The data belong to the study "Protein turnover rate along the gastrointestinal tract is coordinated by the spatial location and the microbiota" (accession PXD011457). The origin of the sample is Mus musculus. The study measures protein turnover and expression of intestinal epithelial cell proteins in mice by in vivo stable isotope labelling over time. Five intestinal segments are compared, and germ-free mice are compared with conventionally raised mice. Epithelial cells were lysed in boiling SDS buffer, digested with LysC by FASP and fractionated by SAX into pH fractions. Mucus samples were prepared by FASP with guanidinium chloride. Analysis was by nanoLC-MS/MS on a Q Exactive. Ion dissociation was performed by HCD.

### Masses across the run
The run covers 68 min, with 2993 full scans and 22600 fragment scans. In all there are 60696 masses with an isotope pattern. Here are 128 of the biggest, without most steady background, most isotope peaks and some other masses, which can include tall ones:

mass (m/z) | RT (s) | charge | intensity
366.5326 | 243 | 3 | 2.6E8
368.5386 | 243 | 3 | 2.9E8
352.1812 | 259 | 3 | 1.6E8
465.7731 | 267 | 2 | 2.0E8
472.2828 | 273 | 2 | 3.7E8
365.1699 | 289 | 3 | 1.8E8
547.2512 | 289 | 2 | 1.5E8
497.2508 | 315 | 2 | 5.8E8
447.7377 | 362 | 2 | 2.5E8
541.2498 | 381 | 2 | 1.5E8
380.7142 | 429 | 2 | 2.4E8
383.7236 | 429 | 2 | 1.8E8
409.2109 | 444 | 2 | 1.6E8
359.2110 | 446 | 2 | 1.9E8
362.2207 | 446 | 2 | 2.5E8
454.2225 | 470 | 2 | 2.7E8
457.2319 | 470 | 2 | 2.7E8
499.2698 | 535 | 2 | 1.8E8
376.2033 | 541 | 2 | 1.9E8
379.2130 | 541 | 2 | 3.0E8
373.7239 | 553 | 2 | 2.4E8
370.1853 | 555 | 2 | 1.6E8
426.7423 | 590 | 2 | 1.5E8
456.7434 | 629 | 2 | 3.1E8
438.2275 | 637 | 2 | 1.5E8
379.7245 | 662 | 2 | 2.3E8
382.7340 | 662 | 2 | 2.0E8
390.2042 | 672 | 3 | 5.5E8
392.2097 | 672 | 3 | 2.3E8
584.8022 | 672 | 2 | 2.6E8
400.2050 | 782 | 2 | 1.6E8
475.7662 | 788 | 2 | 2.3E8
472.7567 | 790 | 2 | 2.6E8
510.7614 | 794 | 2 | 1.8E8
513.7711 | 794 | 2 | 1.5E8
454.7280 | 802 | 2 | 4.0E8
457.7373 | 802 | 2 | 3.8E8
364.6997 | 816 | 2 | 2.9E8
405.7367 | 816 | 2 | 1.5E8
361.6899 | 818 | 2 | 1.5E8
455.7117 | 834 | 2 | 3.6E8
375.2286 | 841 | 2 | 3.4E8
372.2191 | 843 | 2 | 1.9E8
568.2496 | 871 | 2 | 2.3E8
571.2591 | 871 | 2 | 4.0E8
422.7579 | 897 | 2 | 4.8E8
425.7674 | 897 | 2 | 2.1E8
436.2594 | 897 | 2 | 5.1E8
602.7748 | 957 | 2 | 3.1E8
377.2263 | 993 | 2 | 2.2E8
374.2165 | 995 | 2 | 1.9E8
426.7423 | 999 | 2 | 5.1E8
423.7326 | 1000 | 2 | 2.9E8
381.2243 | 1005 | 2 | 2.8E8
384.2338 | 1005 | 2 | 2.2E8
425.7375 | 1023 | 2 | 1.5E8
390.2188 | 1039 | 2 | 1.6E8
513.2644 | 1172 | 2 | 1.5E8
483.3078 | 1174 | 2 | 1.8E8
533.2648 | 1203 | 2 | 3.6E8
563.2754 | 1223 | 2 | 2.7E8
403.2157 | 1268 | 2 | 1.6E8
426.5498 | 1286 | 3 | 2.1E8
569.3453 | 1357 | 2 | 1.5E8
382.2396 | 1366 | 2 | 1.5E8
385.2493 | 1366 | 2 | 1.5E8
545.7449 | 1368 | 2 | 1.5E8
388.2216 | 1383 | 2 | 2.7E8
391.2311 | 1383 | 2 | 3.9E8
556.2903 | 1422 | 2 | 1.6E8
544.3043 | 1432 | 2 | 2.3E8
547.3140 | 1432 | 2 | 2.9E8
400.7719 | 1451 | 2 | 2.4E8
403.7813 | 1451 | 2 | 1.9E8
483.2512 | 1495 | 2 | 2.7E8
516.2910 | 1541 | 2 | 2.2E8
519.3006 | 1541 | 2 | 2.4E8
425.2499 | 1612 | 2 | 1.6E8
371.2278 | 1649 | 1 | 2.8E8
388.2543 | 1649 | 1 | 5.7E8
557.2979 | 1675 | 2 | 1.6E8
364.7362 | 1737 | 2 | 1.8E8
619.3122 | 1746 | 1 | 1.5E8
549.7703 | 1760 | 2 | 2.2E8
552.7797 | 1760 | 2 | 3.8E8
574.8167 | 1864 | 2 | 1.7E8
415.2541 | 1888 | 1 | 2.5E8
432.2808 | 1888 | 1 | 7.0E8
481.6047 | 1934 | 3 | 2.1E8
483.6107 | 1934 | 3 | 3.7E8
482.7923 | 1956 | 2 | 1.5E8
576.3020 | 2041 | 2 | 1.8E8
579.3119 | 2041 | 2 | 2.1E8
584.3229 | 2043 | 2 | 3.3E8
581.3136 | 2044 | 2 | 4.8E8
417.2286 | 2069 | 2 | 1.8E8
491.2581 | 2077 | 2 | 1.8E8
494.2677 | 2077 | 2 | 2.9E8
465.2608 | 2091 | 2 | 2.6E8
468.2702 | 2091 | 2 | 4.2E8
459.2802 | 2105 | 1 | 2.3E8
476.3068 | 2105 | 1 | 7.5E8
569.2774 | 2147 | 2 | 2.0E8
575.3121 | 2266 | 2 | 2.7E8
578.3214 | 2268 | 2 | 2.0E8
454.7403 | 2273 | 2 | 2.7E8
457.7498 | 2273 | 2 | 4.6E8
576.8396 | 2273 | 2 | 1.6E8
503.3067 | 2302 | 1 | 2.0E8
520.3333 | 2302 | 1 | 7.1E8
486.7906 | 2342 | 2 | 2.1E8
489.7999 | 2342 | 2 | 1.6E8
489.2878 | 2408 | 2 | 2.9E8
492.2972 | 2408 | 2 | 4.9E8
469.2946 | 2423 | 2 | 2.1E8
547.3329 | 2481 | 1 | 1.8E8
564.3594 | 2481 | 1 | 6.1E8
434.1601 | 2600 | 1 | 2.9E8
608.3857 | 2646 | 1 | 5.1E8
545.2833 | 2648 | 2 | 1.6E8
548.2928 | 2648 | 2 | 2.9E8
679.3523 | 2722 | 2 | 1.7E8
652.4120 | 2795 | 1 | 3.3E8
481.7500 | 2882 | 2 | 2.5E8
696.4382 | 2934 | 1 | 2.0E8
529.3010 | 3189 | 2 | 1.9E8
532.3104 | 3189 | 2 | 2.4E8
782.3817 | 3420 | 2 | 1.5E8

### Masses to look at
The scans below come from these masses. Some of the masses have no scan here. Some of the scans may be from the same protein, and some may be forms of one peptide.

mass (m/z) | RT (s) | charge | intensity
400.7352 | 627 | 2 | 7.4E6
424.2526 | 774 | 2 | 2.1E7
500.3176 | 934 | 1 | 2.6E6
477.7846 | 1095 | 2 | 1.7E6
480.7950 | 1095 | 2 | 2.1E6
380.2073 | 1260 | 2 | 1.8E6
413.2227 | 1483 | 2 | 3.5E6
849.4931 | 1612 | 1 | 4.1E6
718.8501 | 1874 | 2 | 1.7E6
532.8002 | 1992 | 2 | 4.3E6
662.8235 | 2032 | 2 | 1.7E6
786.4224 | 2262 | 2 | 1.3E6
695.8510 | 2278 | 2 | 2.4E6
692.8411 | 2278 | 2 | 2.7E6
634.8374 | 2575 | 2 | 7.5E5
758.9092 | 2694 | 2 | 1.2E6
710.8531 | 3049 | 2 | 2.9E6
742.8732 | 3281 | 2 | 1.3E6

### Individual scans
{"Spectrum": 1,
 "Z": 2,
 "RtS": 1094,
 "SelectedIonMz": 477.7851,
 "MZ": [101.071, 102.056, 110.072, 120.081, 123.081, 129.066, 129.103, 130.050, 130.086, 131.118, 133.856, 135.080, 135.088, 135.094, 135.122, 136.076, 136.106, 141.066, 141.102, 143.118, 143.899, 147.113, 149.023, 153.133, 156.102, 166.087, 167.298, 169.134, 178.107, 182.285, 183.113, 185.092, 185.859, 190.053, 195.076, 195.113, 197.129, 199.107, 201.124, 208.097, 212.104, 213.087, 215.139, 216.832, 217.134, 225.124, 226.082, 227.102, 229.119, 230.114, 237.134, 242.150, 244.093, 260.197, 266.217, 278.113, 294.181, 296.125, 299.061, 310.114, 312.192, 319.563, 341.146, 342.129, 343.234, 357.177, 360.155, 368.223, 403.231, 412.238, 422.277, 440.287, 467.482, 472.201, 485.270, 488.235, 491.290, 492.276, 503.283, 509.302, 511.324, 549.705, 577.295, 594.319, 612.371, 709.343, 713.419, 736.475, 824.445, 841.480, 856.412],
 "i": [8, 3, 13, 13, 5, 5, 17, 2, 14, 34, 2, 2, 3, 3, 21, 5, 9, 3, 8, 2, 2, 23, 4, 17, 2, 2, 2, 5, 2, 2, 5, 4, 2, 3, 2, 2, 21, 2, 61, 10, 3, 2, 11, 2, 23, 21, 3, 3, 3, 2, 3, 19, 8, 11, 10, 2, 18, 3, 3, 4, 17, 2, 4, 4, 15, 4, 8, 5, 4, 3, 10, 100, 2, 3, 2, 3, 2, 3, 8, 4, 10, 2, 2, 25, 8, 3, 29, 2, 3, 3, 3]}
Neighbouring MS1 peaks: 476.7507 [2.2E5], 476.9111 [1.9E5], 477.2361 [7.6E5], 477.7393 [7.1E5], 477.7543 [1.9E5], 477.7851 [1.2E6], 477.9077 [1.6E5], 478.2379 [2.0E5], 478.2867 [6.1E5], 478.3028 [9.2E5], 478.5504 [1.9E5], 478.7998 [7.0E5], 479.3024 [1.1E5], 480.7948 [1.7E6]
Fragment matches: {"imm(Q)": 101.071, "y1-H2O": 129.103, "y1-NH3": 130.086, "y1": 147.113, "b2-NH3": 225.124, "b2": 242.150, "PPV internal": 294.181, "y3": 343.234, "y8-H2O²⁺": 412.238, "y4-H2O": 422.277, "y4": 440.287, "y5": 511.324, "b6-H2O": 594.319, "y6": 612.371, "y7": 713.419, "y8-NH3": 824.445, "y8": 841.480}
Assignment: IQTTAPPVK (99%)
From: NADPH--cytochrome P450 reductase (Por, P37040)

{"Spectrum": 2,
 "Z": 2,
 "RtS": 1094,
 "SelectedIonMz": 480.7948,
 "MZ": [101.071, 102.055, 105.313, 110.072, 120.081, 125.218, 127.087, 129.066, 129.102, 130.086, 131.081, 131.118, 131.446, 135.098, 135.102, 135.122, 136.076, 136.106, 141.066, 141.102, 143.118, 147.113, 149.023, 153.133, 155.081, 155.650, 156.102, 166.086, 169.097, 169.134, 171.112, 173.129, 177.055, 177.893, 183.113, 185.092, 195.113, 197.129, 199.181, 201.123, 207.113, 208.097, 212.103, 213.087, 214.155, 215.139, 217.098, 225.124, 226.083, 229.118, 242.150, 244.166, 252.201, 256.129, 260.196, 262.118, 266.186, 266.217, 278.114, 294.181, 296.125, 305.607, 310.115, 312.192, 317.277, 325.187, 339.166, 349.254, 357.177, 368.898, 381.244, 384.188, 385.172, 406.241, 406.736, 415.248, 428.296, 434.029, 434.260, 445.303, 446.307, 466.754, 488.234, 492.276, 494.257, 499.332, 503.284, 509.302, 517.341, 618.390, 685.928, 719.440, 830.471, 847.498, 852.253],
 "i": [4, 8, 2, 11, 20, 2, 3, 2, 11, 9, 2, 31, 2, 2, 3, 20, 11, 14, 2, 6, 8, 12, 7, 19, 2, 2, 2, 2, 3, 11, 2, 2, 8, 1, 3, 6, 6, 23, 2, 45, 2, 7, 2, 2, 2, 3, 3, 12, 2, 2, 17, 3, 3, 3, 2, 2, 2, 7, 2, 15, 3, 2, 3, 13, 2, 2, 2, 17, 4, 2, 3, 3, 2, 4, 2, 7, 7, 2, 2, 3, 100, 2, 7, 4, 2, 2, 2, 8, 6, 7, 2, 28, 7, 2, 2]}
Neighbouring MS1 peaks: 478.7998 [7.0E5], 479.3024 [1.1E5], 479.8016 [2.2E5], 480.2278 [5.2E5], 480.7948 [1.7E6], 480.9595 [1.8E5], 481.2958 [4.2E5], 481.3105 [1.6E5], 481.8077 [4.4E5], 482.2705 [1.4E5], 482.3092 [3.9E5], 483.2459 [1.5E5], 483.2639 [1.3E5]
Against scan 1, the neutral mass is about 6.02 Da heavier. Recurring here: that scan's b2. Shifted by that mass: scan 1's y1 to 153.133, y3 to 349.254, y4 to 446.307, y5 to 517.341, y6 to 618.390.
Fragment matches: {"imm(Q)": 101.071, "y1-H2O": 135.122, "y1-NH3": 136.106, "y1": 153.133, "a2": 214.155, "b2-NH3": 225.124, "b2": 242.150, "y2": 252.201, "PPV internal": 294.181, "b3-H2O": 325.187, "y3": 349.254, "y8-H2O²⁺": 415.248, "y4-H2O": 428.296, "y4": 446.307, "y5": 517.341, "y6": 618.390, "y7": 719.440, "y8-NH3": 830.471, "y8": 847.498}
Assignment: IQTTAPPVK(+6) (99%)
From: NADPH--cytochrome P450 reductase (Por, P37040)

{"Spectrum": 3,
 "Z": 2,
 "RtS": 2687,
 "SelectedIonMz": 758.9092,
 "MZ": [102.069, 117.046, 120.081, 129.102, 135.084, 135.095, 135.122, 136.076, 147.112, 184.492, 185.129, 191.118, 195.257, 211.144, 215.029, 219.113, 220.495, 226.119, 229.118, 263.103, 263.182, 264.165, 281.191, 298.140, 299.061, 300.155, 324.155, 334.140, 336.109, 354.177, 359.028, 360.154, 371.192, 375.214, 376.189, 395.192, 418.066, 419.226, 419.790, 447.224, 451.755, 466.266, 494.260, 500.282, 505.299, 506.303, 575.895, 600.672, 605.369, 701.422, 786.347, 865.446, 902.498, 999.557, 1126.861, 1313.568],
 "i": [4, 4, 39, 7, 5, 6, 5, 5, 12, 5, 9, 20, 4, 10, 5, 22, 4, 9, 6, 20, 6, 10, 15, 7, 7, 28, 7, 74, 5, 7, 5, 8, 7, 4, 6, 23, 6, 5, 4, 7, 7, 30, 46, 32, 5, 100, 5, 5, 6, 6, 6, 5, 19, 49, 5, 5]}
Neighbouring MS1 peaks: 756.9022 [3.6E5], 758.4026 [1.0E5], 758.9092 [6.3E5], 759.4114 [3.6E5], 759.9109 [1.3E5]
Fragment matches: {"imm(F)": 120.081, "y1-H2O": 135.122, "LA internal": 185.129, "a2": 191.118, "b2": 219.113, "PQ internal": 226.119, "DL internal": 229.118, "FD internal": 263.103, "y2-H2O": 263.182, "y2-NH3": 264.165, "y2": 281.191, "PEA internal": 298.140, "DLA internal": 300.155, "PPE internal": 324.155, "b3": 334.140, "PQQ internal": 354.177, "FDL internal": 376.189, "APPE internal": 395.192, "a4": 419.226, "b4": 447.224, "y8²⁺": 451.755, "PPEAV internal": 494.260, "y9²⁺": 500.282, "y4": 506.303, "y5": 605.369, "y8": 902.498, "y9": 999.557}
Assignment: AFDLAPPEAVPQQK(+6) (99%)
From: Phosphopentomutase (Pgm2, Q7TSV4)

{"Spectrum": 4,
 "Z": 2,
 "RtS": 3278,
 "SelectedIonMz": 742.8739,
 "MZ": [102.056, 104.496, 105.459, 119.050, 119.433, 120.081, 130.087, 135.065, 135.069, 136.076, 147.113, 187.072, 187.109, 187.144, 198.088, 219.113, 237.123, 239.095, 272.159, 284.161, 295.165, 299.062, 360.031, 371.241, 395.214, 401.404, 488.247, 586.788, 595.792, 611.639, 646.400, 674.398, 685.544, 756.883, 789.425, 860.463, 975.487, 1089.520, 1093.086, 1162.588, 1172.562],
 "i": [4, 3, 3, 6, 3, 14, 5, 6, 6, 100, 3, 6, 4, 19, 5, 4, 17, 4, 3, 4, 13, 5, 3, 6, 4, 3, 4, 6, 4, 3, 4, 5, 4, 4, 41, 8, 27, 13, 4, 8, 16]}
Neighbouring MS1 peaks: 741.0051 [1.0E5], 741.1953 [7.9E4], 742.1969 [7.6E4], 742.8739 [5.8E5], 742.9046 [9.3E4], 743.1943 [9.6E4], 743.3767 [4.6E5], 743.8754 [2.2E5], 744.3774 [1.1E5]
Fragment matches: {"imm(F)": 120.081, "imm(Y)": 136.076, "DA internal": 187.072, "a2": 187.144, "y2": 295.165, "b3": 371.241, "b7²⁺": 395.214, "b9²⁺": 488.247, "b11-H2O²⁺": 586.788, "b11²⁺": 595.792, "a6": 646.400, "b6": 674.398, "b7": 789.425, "b8": 860.463, "b9": 975.487, "b10": 1089.520, "b11-H2O": 1172.562}
Assignment: TLRFGVDADNTYI (99%)
From: Cadherin-related family member 5 (Cdhr5, Q8VHF2)

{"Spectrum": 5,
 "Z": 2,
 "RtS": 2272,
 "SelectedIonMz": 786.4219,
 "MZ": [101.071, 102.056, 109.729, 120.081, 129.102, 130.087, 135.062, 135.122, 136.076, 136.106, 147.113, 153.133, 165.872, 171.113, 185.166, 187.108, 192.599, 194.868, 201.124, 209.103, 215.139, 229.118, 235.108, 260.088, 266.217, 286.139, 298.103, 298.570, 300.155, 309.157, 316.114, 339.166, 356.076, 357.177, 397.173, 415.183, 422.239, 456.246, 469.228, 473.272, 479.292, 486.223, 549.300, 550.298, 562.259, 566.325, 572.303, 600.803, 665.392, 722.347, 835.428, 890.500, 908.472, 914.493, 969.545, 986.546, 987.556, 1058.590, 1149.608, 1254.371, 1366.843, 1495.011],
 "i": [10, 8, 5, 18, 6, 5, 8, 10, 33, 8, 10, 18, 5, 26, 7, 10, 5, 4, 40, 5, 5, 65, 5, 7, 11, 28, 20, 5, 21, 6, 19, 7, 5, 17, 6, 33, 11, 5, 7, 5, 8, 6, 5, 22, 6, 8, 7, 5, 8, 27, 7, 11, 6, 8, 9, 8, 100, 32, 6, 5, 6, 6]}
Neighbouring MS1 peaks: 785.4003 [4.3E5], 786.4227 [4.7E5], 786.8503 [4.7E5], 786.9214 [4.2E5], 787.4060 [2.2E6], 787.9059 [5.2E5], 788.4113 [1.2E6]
Fragment matches: {"imm(Q)": 101.071, "imm(E)": 102.056, "y1-H2O": 135.122, "y1-NH3": 136.106, "y1": 153.133, "VA internal": 171.113, "a2": 201.124, "b2": 229.118, "y2": 266.217, "ADV internal": 286.139, "EAD-H2O internal": 298.103, "b3": 300.155, "EAD internal": 316.114, "ADVA internal": 357.177, "b4-H2O": 397.173, "b4": 415.183, "PPQV internal": 422.239, "y5-NH3": 549.300, "PPQVQ internal": 550.298, "y5": 566.325, "y6": 665.392, "y8": 890.500, "y9-H2O": 969.545, "y9": 987.556, "y10": 1058.590}
Assignment: VEADVAPPQVQGDLK(+6) (99%)
From: AHNAK nucleoprotein 2 (Ahnak2, A0A7N9VR94)

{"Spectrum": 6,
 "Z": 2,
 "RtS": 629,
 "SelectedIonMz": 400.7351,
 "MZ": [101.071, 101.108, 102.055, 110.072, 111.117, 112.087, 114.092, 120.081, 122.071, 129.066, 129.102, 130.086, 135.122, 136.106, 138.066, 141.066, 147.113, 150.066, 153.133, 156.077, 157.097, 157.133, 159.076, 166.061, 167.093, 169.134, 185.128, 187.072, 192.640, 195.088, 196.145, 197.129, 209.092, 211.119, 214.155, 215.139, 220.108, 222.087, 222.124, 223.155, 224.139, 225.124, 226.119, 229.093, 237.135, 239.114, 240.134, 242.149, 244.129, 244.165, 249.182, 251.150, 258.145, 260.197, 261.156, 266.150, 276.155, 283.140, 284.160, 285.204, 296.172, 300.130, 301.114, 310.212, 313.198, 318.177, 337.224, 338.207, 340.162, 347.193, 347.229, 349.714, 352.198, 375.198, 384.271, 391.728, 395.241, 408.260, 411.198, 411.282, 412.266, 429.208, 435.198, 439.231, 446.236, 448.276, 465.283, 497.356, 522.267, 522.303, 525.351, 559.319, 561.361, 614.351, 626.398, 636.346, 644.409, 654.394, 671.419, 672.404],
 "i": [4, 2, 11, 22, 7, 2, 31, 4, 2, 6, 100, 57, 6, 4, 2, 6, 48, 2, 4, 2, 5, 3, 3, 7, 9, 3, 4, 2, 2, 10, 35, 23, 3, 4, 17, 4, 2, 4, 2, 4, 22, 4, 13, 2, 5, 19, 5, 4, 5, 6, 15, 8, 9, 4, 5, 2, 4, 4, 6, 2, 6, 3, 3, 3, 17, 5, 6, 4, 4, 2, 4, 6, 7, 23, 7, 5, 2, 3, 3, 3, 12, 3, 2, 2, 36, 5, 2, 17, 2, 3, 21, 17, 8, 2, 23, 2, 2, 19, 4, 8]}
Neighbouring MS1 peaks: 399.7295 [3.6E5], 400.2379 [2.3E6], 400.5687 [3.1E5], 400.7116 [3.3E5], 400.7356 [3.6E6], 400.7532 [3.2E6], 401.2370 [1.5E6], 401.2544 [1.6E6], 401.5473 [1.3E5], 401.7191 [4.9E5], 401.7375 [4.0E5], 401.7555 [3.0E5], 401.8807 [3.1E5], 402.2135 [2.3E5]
Fragment matches: {"a1": 101.071, "imm(K)": 101.108, "y1-H2O": 129.102, "y1-NH3": 130.086, "y1": 147.113, "a2": 214.155, "b2-H2O": 224.139, "b2-NH3": 225.124, "GGN internal": 229.093, "b2": 242.149, "y2-NH3": 244.129, "y2": 261.156, "AGGN internal": 300.130, "y3": 318.177, "b3-H2O": 337.224, "b3-NH3": 338.207, "y4": 375.198, "precursor-H2O²⁺": 391.728, "b4-H2O": 408.260, "y5-NH3": 429.208, "y5": 446.236, "b5-H2O": 465.283, "b6-H2O": 522.303, "y6": 559.319, "b7-H2O": 636.346, "y7": 672.404}
Assignment: QLIAGGNK (99%)
From: Phosphopentomutase (Pgm2, Q7TSV4)
Another precursor seems to contribute: GVRVLEK (2+), giving b2 157.097, y2 276.155, b3 313.198, b4 412.266, b5 525.351, y5 644.409, b6 654.394

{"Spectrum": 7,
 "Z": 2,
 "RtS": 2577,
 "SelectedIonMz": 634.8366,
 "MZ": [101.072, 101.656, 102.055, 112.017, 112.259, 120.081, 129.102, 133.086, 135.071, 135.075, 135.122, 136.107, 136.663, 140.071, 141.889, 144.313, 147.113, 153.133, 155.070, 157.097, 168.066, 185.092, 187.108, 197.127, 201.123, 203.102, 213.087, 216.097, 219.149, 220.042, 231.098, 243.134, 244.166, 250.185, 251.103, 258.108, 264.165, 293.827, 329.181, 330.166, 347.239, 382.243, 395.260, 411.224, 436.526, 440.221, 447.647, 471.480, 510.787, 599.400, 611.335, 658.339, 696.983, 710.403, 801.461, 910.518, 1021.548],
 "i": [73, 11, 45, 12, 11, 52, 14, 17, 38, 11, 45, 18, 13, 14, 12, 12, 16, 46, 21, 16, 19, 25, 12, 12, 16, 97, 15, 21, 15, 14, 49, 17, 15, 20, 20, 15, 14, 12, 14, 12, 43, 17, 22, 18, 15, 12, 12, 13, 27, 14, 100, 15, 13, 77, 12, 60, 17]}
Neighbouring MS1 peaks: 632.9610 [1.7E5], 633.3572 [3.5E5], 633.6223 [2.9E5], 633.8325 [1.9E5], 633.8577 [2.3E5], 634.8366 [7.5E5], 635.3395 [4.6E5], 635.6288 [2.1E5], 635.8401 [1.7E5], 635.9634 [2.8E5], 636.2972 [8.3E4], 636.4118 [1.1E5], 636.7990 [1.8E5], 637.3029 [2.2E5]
Fragment matches: {"imm(Q)": 101.072, "imm(E)": 102.055, "y1-H2O": 135.122, "y1-NH3": 136.107, "y1": 153.133, "a2": 203.102, "b2-H2O": 213.087, "b2": 231.098, "y2-H2O": 264.165, "QSL internal": 329.181, "SEL internal": 330.166, "y3": 395.260, "y9-H2O²⁺": 510.787, "y5": 611.335, "b6": 658.339, "y6": 710.403, "y8": 910.518, "y9-NH3": 1021.548}
Assignment: TEQSLVSELEK(+6) (99%)
From: Leucine zipper protein 1 (Luzp1, Q8R4U7)

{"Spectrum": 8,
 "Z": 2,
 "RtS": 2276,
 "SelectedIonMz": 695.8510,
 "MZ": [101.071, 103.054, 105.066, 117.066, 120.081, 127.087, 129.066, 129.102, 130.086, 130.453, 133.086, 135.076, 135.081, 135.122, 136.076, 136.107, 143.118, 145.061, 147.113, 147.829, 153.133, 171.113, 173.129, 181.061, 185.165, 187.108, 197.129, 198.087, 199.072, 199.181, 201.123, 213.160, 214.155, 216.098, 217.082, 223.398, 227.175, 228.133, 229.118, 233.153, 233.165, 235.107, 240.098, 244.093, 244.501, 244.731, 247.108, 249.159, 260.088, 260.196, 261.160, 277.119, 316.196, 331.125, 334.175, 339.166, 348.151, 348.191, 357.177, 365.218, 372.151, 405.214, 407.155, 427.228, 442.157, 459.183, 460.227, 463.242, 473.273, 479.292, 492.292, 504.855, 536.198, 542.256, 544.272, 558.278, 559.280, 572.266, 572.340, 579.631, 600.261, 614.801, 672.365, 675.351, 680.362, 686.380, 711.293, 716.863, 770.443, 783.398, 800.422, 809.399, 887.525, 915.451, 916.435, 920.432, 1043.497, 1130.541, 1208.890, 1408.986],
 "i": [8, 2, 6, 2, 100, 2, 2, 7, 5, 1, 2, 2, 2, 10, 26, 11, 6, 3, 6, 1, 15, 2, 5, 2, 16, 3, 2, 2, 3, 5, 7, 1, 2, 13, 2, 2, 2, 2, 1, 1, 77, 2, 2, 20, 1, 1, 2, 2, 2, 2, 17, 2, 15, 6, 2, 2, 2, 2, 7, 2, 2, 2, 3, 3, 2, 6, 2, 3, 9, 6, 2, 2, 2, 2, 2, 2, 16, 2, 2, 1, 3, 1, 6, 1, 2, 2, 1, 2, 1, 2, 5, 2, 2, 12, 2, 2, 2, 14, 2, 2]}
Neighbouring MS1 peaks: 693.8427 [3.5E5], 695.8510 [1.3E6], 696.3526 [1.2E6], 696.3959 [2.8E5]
Fragment matches: {"imm(Q)": 101.071, "imm(F)": 120.081, "y1-H2O": 135.122, "imm(Y)": 136.076, "y1-NH3": 136.107, "y1": 153.133, "LS-CO internal": 173.129, "SQ-H2O internal": 198.087, "LS internal": 201.123, "SQ internal": 216.098, "IN internal": 228.133, "a2": 233.165, "QD internal": 244.093, "b2": 261.160, "y2": 316.196, "SQD internal": 331.125, "b3": 348.191, "DQI internal": 357.177, "QDQ internal": 372.151, "NEY internal": 407.155, "y3-H2O": 427.228, "SQDQ internal": 459.183, "y4-NH3": 542.256, "y4": 559.280, "y5": 672.365, "y6-NH3": 783.398, "y6": 800.422, "y7": 915.451, "y9": 1130.541}
Assignment: FLSQDQINEYK(+6) (99%)
From: Calmodulin-like protein 4 (Calml4, Q91WQ9)

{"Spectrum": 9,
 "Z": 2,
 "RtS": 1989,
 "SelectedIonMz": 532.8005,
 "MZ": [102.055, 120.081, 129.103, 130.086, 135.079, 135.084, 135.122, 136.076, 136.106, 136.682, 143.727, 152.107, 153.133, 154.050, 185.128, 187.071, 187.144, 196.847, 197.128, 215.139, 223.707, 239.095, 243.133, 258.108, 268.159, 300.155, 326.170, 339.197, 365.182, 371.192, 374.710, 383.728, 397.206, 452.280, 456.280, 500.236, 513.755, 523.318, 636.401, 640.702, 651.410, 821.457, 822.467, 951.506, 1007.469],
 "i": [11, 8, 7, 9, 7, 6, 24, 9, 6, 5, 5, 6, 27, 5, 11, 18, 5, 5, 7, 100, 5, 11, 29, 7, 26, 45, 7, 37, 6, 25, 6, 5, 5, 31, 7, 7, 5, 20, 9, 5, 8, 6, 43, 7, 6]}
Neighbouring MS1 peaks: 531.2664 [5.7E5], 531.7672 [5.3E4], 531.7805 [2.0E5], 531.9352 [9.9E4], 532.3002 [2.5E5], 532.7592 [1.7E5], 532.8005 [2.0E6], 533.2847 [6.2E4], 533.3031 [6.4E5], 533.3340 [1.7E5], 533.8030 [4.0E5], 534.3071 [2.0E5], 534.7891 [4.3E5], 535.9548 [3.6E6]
Fragment matches: {"imm(E)": 102.055, "y1-H2O": 135.122, "y1-NH3": 136.106, "y1": 153.133, "LA internal": 185.128, "EG internal": 187.071, "a2": 215.139, "b2": 243.133, "y2": 268.159, "b3": 300.155, "y3": 339.197, "GELA internal": 371.192, "y7-NH3²⁺": 374.710, "y4": 452.280, "y5": 523.318, "y6": 636.401, "y8": 822.467, "y9": 951.506}
Assignment: LEGELALADK(+6) (99%)
From: AHNAK nucleoprotein 2 (Ahnak2, A0A7N9VR94)

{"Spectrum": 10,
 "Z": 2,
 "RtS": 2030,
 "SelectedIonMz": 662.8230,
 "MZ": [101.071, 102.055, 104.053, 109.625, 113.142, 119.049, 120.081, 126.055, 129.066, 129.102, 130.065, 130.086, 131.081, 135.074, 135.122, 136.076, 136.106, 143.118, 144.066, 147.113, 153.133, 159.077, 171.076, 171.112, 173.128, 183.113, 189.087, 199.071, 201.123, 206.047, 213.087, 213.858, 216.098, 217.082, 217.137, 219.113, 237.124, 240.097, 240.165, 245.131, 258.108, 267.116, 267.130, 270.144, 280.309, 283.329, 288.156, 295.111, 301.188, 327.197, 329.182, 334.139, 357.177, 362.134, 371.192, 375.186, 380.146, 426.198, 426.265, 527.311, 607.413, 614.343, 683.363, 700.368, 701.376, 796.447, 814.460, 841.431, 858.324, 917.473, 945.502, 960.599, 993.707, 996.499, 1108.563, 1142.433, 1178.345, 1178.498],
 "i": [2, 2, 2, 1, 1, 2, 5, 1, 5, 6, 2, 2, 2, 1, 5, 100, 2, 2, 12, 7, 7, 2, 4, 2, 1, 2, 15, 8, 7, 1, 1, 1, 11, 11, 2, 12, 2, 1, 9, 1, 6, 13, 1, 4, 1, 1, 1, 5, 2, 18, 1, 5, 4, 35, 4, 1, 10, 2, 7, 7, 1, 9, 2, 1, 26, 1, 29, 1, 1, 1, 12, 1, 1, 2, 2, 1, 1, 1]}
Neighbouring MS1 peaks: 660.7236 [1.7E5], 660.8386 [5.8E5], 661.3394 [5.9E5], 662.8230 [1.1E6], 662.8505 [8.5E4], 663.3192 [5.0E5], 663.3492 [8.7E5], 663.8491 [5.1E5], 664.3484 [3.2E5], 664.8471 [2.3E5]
Fragment matches: {"imm(M)": 104.053, "y1-H2O": 135.122, "imm(Y)": 136.076, "y1-NH3": 136.106, "y1": 153.133, "LS-CO internal": 173.128, "LS-H2O internal": 183.113, "a2": 189.087, "b2-H2O": 199.071, "LS internal": 201.123, "b2": 217.082, "ML-CO internal": 217.137, "y2": 240.165, "ML internal": 245.131, "YM-CO internal": 267.116, "LSS-H2O internal": 270.144, "LSS internal": 288.156, "YM internal": 295.111, "y3": 327.197, "b3-H2O": 362.134, "SSTV internal": 375.186, "b3": 380.146, "y4": 426.265, "y5": 527.311, "y6": 614.343, "y7-H2O": 683.363, "y7": 701.376, "y8-H2O": 796.447, "y8": 814.460, "y9": 945.502, "y10": 1108.563}
Assignment: DTYMLSSTVSSK(+6) (99%)
From: Phosphopentomutase (Pgm2, Q7TSV4)

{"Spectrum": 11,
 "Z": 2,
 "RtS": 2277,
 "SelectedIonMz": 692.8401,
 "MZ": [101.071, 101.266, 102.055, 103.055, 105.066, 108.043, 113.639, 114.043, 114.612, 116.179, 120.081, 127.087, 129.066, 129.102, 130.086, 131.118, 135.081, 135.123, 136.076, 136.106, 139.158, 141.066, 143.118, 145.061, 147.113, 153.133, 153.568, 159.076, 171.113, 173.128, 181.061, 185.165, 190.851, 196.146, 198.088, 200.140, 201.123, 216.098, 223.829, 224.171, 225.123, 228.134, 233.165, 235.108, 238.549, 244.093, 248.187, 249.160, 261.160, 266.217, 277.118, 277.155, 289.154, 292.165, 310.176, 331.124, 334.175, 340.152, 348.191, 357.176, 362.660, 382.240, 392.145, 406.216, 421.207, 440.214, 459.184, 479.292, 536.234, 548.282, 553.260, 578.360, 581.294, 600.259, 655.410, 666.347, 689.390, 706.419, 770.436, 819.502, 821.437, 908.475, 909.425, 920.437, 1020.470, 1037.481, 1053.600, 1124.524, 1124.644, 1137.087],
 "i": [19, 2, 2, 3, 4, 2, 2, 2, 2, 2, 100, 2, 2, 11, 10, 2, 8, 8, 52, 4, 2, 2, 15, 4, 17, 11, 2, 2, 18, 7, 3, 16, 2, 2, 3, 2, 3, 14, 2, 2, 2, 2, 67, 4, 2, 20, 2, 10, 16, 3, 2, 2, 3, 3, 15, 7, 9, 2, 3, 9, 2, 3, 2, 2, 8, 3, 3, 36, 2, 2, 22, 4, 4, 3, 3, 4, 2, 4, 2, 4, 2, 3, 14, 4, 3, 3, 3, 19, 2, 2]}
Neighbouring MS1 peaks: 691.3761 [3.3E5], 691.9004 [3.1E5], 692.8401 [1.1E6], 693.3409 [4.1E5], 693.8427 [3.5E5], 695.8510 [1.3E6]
Compared with scan 8, the neutral mass is about 6.02 Da lighter. Shared peaks include scan 8's b2 and b3. Moved by the same mass: scan 8's y1 to 147.113, y2 to 310.176, y4 to 553.260, y5 to 666.347, y7 to 909.425.
Fragment matches: {"imm(Q)": 101.071, "imm(E)": 102.055, "imm(F)": 120.081, "y1-H2O": 129.102, "y1-NH3": 130.086, "imm(Y)": 136.076, "y1": 147.113, "LS-CO internal": 173.128, "SQ-H2O internal": 198.088, "IN-CO internal": 200.140, "LS internal": 201.123, "SQ internal": 216.098, "IN internal": 228.134, "a2": 233.165, "QD internal": 244.093, "b2": 261.160, "y2-H2O": 292.165, "y2": 310.176, "SQD internal": 331.124, "b3": 348.191, "DQI internal": 357.176, "y3-H2O": 421.207, "SQDQ internal": 459.184, "y4-NH3": 536.234, "y4": 553.260, "y5": 666.347, "y7": 909.425, "y8-NH3": 1020.470, "y8": 1037.481, "y9": 1124.524}
Assignment: FLSQDQINEYK (99%)
From: Calmodulin-like protein 4 (Calml4, Q91WQ9)

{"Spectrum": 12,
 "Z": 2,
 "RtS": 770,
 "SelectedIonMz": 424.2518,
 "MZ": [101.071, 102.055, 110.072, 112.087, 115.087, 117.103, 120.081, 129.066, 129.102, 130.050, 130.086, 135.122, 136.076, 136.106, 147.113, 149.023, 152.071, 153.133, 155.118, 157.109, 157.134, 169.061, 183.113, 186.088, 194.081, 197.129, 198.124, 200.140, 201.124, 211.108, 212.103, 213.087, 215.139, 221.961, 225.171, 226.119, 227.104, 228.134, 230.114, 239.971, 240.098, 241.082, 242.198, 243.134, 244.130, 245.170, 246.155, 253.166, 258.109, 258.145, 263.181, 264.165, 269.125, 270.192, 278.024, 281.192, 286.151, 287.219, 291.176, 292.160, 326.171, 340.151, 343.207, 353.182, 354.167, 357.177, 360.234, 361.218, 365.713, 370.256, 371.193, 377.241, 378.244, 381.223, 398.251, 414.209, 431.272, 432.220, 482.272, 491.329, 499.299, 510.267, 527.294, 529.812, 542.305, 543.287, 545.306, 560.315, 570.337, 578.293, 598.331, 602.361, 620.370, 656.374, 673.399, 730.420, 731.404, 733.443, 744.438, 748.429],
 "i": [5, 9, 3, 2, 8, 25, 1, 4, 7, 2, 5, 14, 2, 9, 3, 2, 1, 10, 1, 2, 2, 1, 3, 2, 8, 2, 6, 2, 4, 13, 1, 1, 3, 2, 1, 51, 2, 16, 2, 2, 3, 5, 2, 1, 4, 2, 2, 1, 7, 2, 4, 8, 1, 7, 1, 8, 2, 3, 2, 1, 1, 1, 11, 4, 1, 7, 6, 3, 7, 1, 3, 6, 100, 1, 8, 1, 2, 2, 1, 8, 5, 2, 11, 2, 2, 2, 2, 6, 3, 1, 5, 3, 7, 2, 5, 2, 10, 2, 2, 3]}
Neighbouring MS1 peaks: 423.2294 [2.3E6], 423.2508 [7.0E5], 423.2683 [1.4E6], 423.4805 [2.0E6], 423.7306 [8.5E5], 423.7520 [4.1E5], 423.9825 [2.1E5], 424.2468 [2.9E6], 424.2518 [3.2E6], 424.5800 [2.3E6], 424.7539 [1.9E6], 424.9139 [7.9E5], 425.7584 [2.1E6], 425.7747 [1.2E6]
Fragment matches: {"imm(Q)": 101.071, "imm(E)": 102.055, "y1-H2O": 135.122, "y1-NH3": 136.106, "y1": 153.133, "a2": 200.140, "b2-NH3": 211.108, "b2": 228.134, "y2-H2O": 263.181, "y2-NH3": 264.165, "y2": 281.192, "b3-NH3": 340.151, "QEI-H2O internal": 353.182, "b3": 357.177, "y3-H2O": 360.234, "y3-NH3": 361.218, "y6-H2O²⁺": 365.713, "QEI internal": 371.193, "y3": 378.244, "y4": 491.329, "y5-H2O": 602.361, "y5": 620.370, "y6-H2O": 730.420, "y6-NH3": 731.404, "y6": 748.429}
Assignment: VQEIPQK(+6) (99%)
From: GDP-mannose 4,6 dehydratase (Gmds, Q8K0C9)

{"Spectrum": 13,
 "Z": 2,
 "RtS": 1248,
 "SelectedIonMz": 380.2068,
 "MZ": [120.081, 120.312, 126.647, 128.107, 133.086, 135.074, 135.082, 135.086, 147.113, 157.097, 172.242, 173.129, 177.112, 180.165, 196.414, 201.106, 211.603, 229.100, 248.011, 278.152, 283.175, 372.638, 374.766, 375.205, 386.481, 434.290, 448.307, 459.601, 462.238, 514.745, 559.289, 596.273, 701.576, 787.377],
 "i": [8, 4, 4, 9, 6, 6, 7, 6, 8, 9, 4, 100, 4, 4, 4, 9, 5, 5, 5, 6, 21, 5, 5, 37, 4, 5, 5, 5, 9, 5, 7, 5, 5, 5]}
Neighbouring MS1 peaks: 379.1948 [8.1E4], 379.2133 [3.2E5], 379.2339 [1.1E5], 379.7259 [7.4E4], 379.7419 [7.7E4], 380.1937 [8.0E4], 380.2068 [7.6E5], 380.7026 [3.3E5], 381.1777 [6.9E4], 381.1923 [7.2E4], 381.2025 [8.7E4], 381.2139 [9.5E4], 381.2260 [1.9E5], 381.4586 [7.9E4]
Fragment matches: {"y1": 147.113, "a2": 173.129, "PM-CO internal": 201.106, "PM internal": 229.100, "y2": 278.152, "y3": 375.205, "y4": 462.238, "y5": 559.289}
Assignment: SIPSPMK (98%)
From: Cadherin-related family member 5 (Cdhr5, Q8VHF2)

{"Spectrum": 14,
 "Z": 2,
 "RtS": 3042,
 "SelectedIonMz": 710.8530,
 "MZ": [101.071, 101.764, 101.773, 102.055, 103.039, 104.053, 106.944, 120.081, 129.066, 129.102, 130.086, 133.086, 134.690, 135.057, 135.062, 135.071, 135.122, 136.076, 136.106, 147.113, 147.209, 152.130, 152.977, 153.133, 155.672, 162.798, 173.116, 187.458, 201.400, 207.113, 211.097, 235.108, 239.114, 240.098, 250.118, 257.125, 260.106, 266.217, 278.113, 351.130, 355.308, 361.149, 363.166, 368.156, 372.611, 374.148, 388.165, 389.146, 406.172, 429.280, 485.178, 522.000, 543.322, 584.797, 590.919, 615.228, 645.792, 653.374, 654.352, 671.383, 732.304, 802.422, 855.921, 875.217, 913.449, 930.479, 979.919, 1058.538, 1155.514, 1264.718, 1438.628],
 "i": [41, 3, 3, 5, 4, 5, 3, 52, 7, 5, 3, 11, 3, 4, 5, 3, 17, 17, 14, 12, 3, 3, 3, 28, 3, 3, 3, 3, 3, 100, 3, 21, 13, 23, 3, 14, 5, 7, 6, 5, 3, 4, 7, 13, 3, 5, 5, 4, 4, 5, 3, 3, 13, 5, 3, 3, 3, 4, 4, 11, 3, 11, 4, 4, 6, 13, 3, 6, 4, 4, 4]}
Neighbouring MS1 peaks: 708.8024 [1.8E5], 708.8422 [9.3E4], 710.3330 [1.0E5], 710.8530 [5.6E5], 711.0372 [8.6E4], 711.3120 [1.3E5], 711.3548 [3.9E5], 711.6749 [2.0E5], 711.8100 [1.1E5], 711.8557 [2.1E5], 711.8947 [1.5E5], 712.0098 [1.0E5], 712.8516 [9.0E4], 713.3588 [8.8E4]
Fragment matches: {"imm(Q)": 101.071, "imm(M)": 104.053, "imm(F)": 120.081, "y1-H2O": 135.122, "imm(Y)": 136.076, "y1-NH3": 136.106, "y1": 153.133, "a2": 207.113, "b2": 235.108, "NY-CO internal": 250.118, "QQ internal": 257.125, "QM internal": 260.106, "y2": 266.217, "NY internal": 278.113, "b3": 363.166, "MQN internal": 374.148, "QQM internal": 388.165, "QNY internal": 406.172, "y3": 429.280, "y4": 543.322, "y5-NH3": 654.352, "y5": 671.383, "y6": 802.422, "y7-NH3": 913.449, "y7": 930.479, "y8": 1058.538}
Assignment: SFQQQMQNYLK(+6) (99%)
From: CD63 antigen (Cd63, P41731)

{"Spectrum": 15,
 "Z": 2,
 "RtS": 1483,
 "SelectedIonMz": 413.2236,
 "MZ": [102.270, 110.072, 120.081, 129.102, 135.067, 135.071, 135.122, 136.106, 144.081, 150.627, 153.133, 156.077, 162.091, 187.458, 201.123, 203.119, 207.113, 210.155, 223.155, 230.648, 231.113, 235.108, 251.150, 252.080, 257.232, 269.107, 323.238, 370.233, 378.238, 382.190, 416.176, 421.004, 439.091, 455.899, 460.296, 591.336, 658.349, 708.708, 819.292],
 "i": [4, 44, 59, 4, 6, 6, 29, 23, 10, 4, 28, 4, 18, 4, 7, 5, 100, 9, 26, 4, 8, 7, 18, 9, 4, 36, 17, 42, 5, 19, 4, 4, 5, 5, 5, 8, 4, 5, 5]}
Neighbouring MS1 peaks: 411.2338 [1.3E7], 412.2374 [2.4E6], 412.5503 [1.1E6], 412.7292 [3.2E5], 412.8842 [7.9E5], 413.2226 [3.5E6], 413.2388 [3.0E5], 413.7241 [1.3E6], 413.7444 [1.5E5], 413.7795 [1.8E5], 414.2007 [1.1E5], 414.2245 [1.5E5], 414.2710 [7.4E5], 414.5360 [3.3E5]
Fragment matches: {"imm(H)": 110.072, "imm(F)": 120.081, "y1-H2O": 135.122, "y1-NH3": 136.106, "y1": 153.133, "a2": 207.113, "y2": 210.155, "HI-CO internal": 223.155, "b2": 235.108, "HI internal": 251.150, "MH internal": 269.107, "y3": 323.238, "MHI internal": 382.190, "FMH internal": 416.176, "y4": 460.296, "y5": 591.336}
Assignment: SFMHIGK(+6) (99%)
From: GDP-mannose 4,6 dehydratase (Gmds, Q8K0C9)

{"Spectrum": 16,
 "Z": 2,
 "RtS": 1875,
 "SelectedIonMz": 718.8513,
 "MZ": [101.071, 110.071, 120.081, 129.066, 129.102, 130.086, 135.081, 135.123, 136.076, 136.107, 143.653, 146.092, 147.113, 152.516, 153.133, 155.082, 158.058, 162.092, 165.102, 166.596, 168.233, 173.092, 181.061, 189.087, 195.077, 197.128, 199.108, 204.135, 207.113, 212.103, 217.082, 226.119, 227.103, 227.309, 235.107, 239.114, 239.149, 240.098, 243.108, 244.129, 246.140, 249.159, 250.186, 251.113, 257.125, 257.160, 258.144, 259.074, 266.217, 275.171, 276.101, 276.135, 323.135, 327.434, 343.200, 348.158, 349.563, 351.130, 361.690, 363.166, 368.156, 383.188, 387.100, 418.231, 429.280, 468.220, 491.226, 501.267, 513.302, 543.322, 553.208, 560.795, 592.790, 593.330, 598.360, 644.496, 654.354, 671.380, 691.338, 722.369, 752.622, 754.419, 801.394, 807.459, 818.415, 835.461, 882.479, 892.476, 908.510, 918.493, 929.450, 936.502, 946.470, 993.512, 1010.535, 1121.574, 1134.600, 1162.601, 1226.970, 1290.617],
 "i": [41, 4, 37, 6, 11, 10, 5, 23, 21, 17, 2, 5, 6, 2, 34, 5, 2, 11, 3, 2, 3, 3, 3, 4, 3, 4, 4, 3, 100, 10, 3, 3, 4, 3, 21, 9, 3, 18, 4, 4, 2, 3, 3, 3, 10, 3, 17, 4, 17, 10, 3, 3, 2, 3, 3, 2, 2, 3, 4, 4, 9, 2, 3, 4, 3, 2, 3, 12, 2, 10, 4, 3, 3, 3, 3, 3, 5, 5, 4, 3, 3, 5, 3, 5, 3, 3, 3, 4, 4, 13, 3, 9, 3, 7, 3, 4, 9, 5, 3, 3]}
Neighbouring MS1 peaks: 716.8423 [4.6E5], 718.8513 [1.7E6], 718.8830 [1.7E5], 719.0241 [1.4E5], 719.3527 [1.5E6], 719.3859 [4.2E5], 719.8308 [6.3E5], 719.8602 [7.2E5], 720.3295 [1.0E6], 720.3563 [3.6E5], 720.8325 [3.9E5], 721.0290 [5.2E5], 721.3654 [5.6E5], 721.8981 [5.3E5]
Relative to scan 14, this peptide measures about 16.00 Da heavier. Shared peaks include that scan's b2, b3, y1, y2, y3, y4 and y5. Moved by the same mass: that scan's y6 to 818.415, y7 to 946.470.
Fragment matches: {"imm(Q)": 101.071, "imm(F)": 120.081, "y1-H2O": 135.123, "imm(Y)": 136.076, "y1-NH3": 136.107, "y1": 153.133, "a2": 207.113, "b2": 235.107, "y2": 266.217, "b3": 363.166, "y3": 429.280, "b4": 491.226, "y4": 543.322, "M(ox)QNY internal": 553.208, "y5-NH3": 654.354, "y5": 671.380, "y6-CH4SO": 754.419, "y6-NH3": 801.394, "y6": 818.415, "y7-CH4SO": 882.479, "y7-NH3": 929.450, "y7": 946.470, "y8-CH4SO": 1010.535}
Assignment: SFQQQM(ox)QNYLK(+6) (99%)
From: CD63 antigen (Cd63, P41731)

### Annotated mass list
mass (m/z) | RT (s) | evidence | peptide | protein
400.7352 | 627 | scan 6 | QLIAGGNK | Pgm2
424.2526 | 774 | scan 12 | VQEIPQK(+6) | Gmds
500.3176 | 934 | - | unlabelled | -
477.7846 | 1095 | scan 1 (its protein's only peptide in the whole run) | IQTTAPPVK | Por (rests on one peptide)
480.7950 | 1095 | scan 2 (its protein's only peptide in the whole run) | IQTTAPPVK(+6) | Por (rests on one peptide)
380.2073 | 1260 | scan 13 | SIPSPMK | Cdhr5
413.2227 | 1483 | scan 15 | SFMHIGK(+6) | Gmds
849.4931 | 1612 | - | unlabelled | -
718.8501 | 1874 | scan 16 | SFQQQM(ox)QNYLK(+6) | Cd63
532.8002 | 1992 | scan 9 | LEGELALADK(+6) | Ahnak2
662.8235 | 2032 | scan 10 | DTYMLSSTVSSK(+6) | Pgm2
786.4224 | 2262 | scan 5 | VEADVAPPQVQGDLK(+6) | Ahnak2
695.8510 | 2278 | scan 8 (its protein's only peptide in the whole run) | FLSQDQINEYK(+6) | Calml4 (rests on one peptide)
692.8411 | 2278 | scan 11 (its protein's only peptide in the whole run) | FLSQDQINEYK | Calml4 (rests on one peptide)
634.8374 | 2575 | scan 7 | TEQSLVSELEK(+6) | Luzp1
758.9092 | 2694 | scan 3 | AFDLAPPEAVPQQK(+6) | Pgm2
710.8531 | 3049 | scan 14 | SFQQQMQNYLK(+6) | Cd63
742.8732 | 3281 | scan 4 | TLRFGVDADNTYI | Cdhr5

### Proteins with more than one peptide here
- Scans 3, 6 and 10: 3 peptides of Phosphopentomutase (Pgm2, Q7TSV4). These scans cover residues 45-52, 277-290 and 379-390 of its 620 residues.
- Scans 4 and 13: 2 peptides of Cadherin-related family member 5 (Cdhr5, Q8VHF2). These scans cover residues 317-323 and 819-831 of its 831 residues.
- Scans 5 and 9: 2 peptides of AHNAK nucleoprotein 2 (Ahnak2, A0A7N9VR94). These scans cover residues 525-539 and 649-658 of its 3501 residues.
- Scans 12 and 15: 2 peptides of GDP-mannose 4,6 dehydratase (Gmds, Q8K0C9). These scans cover residues 162-168 and 288-294 of its 372 residues.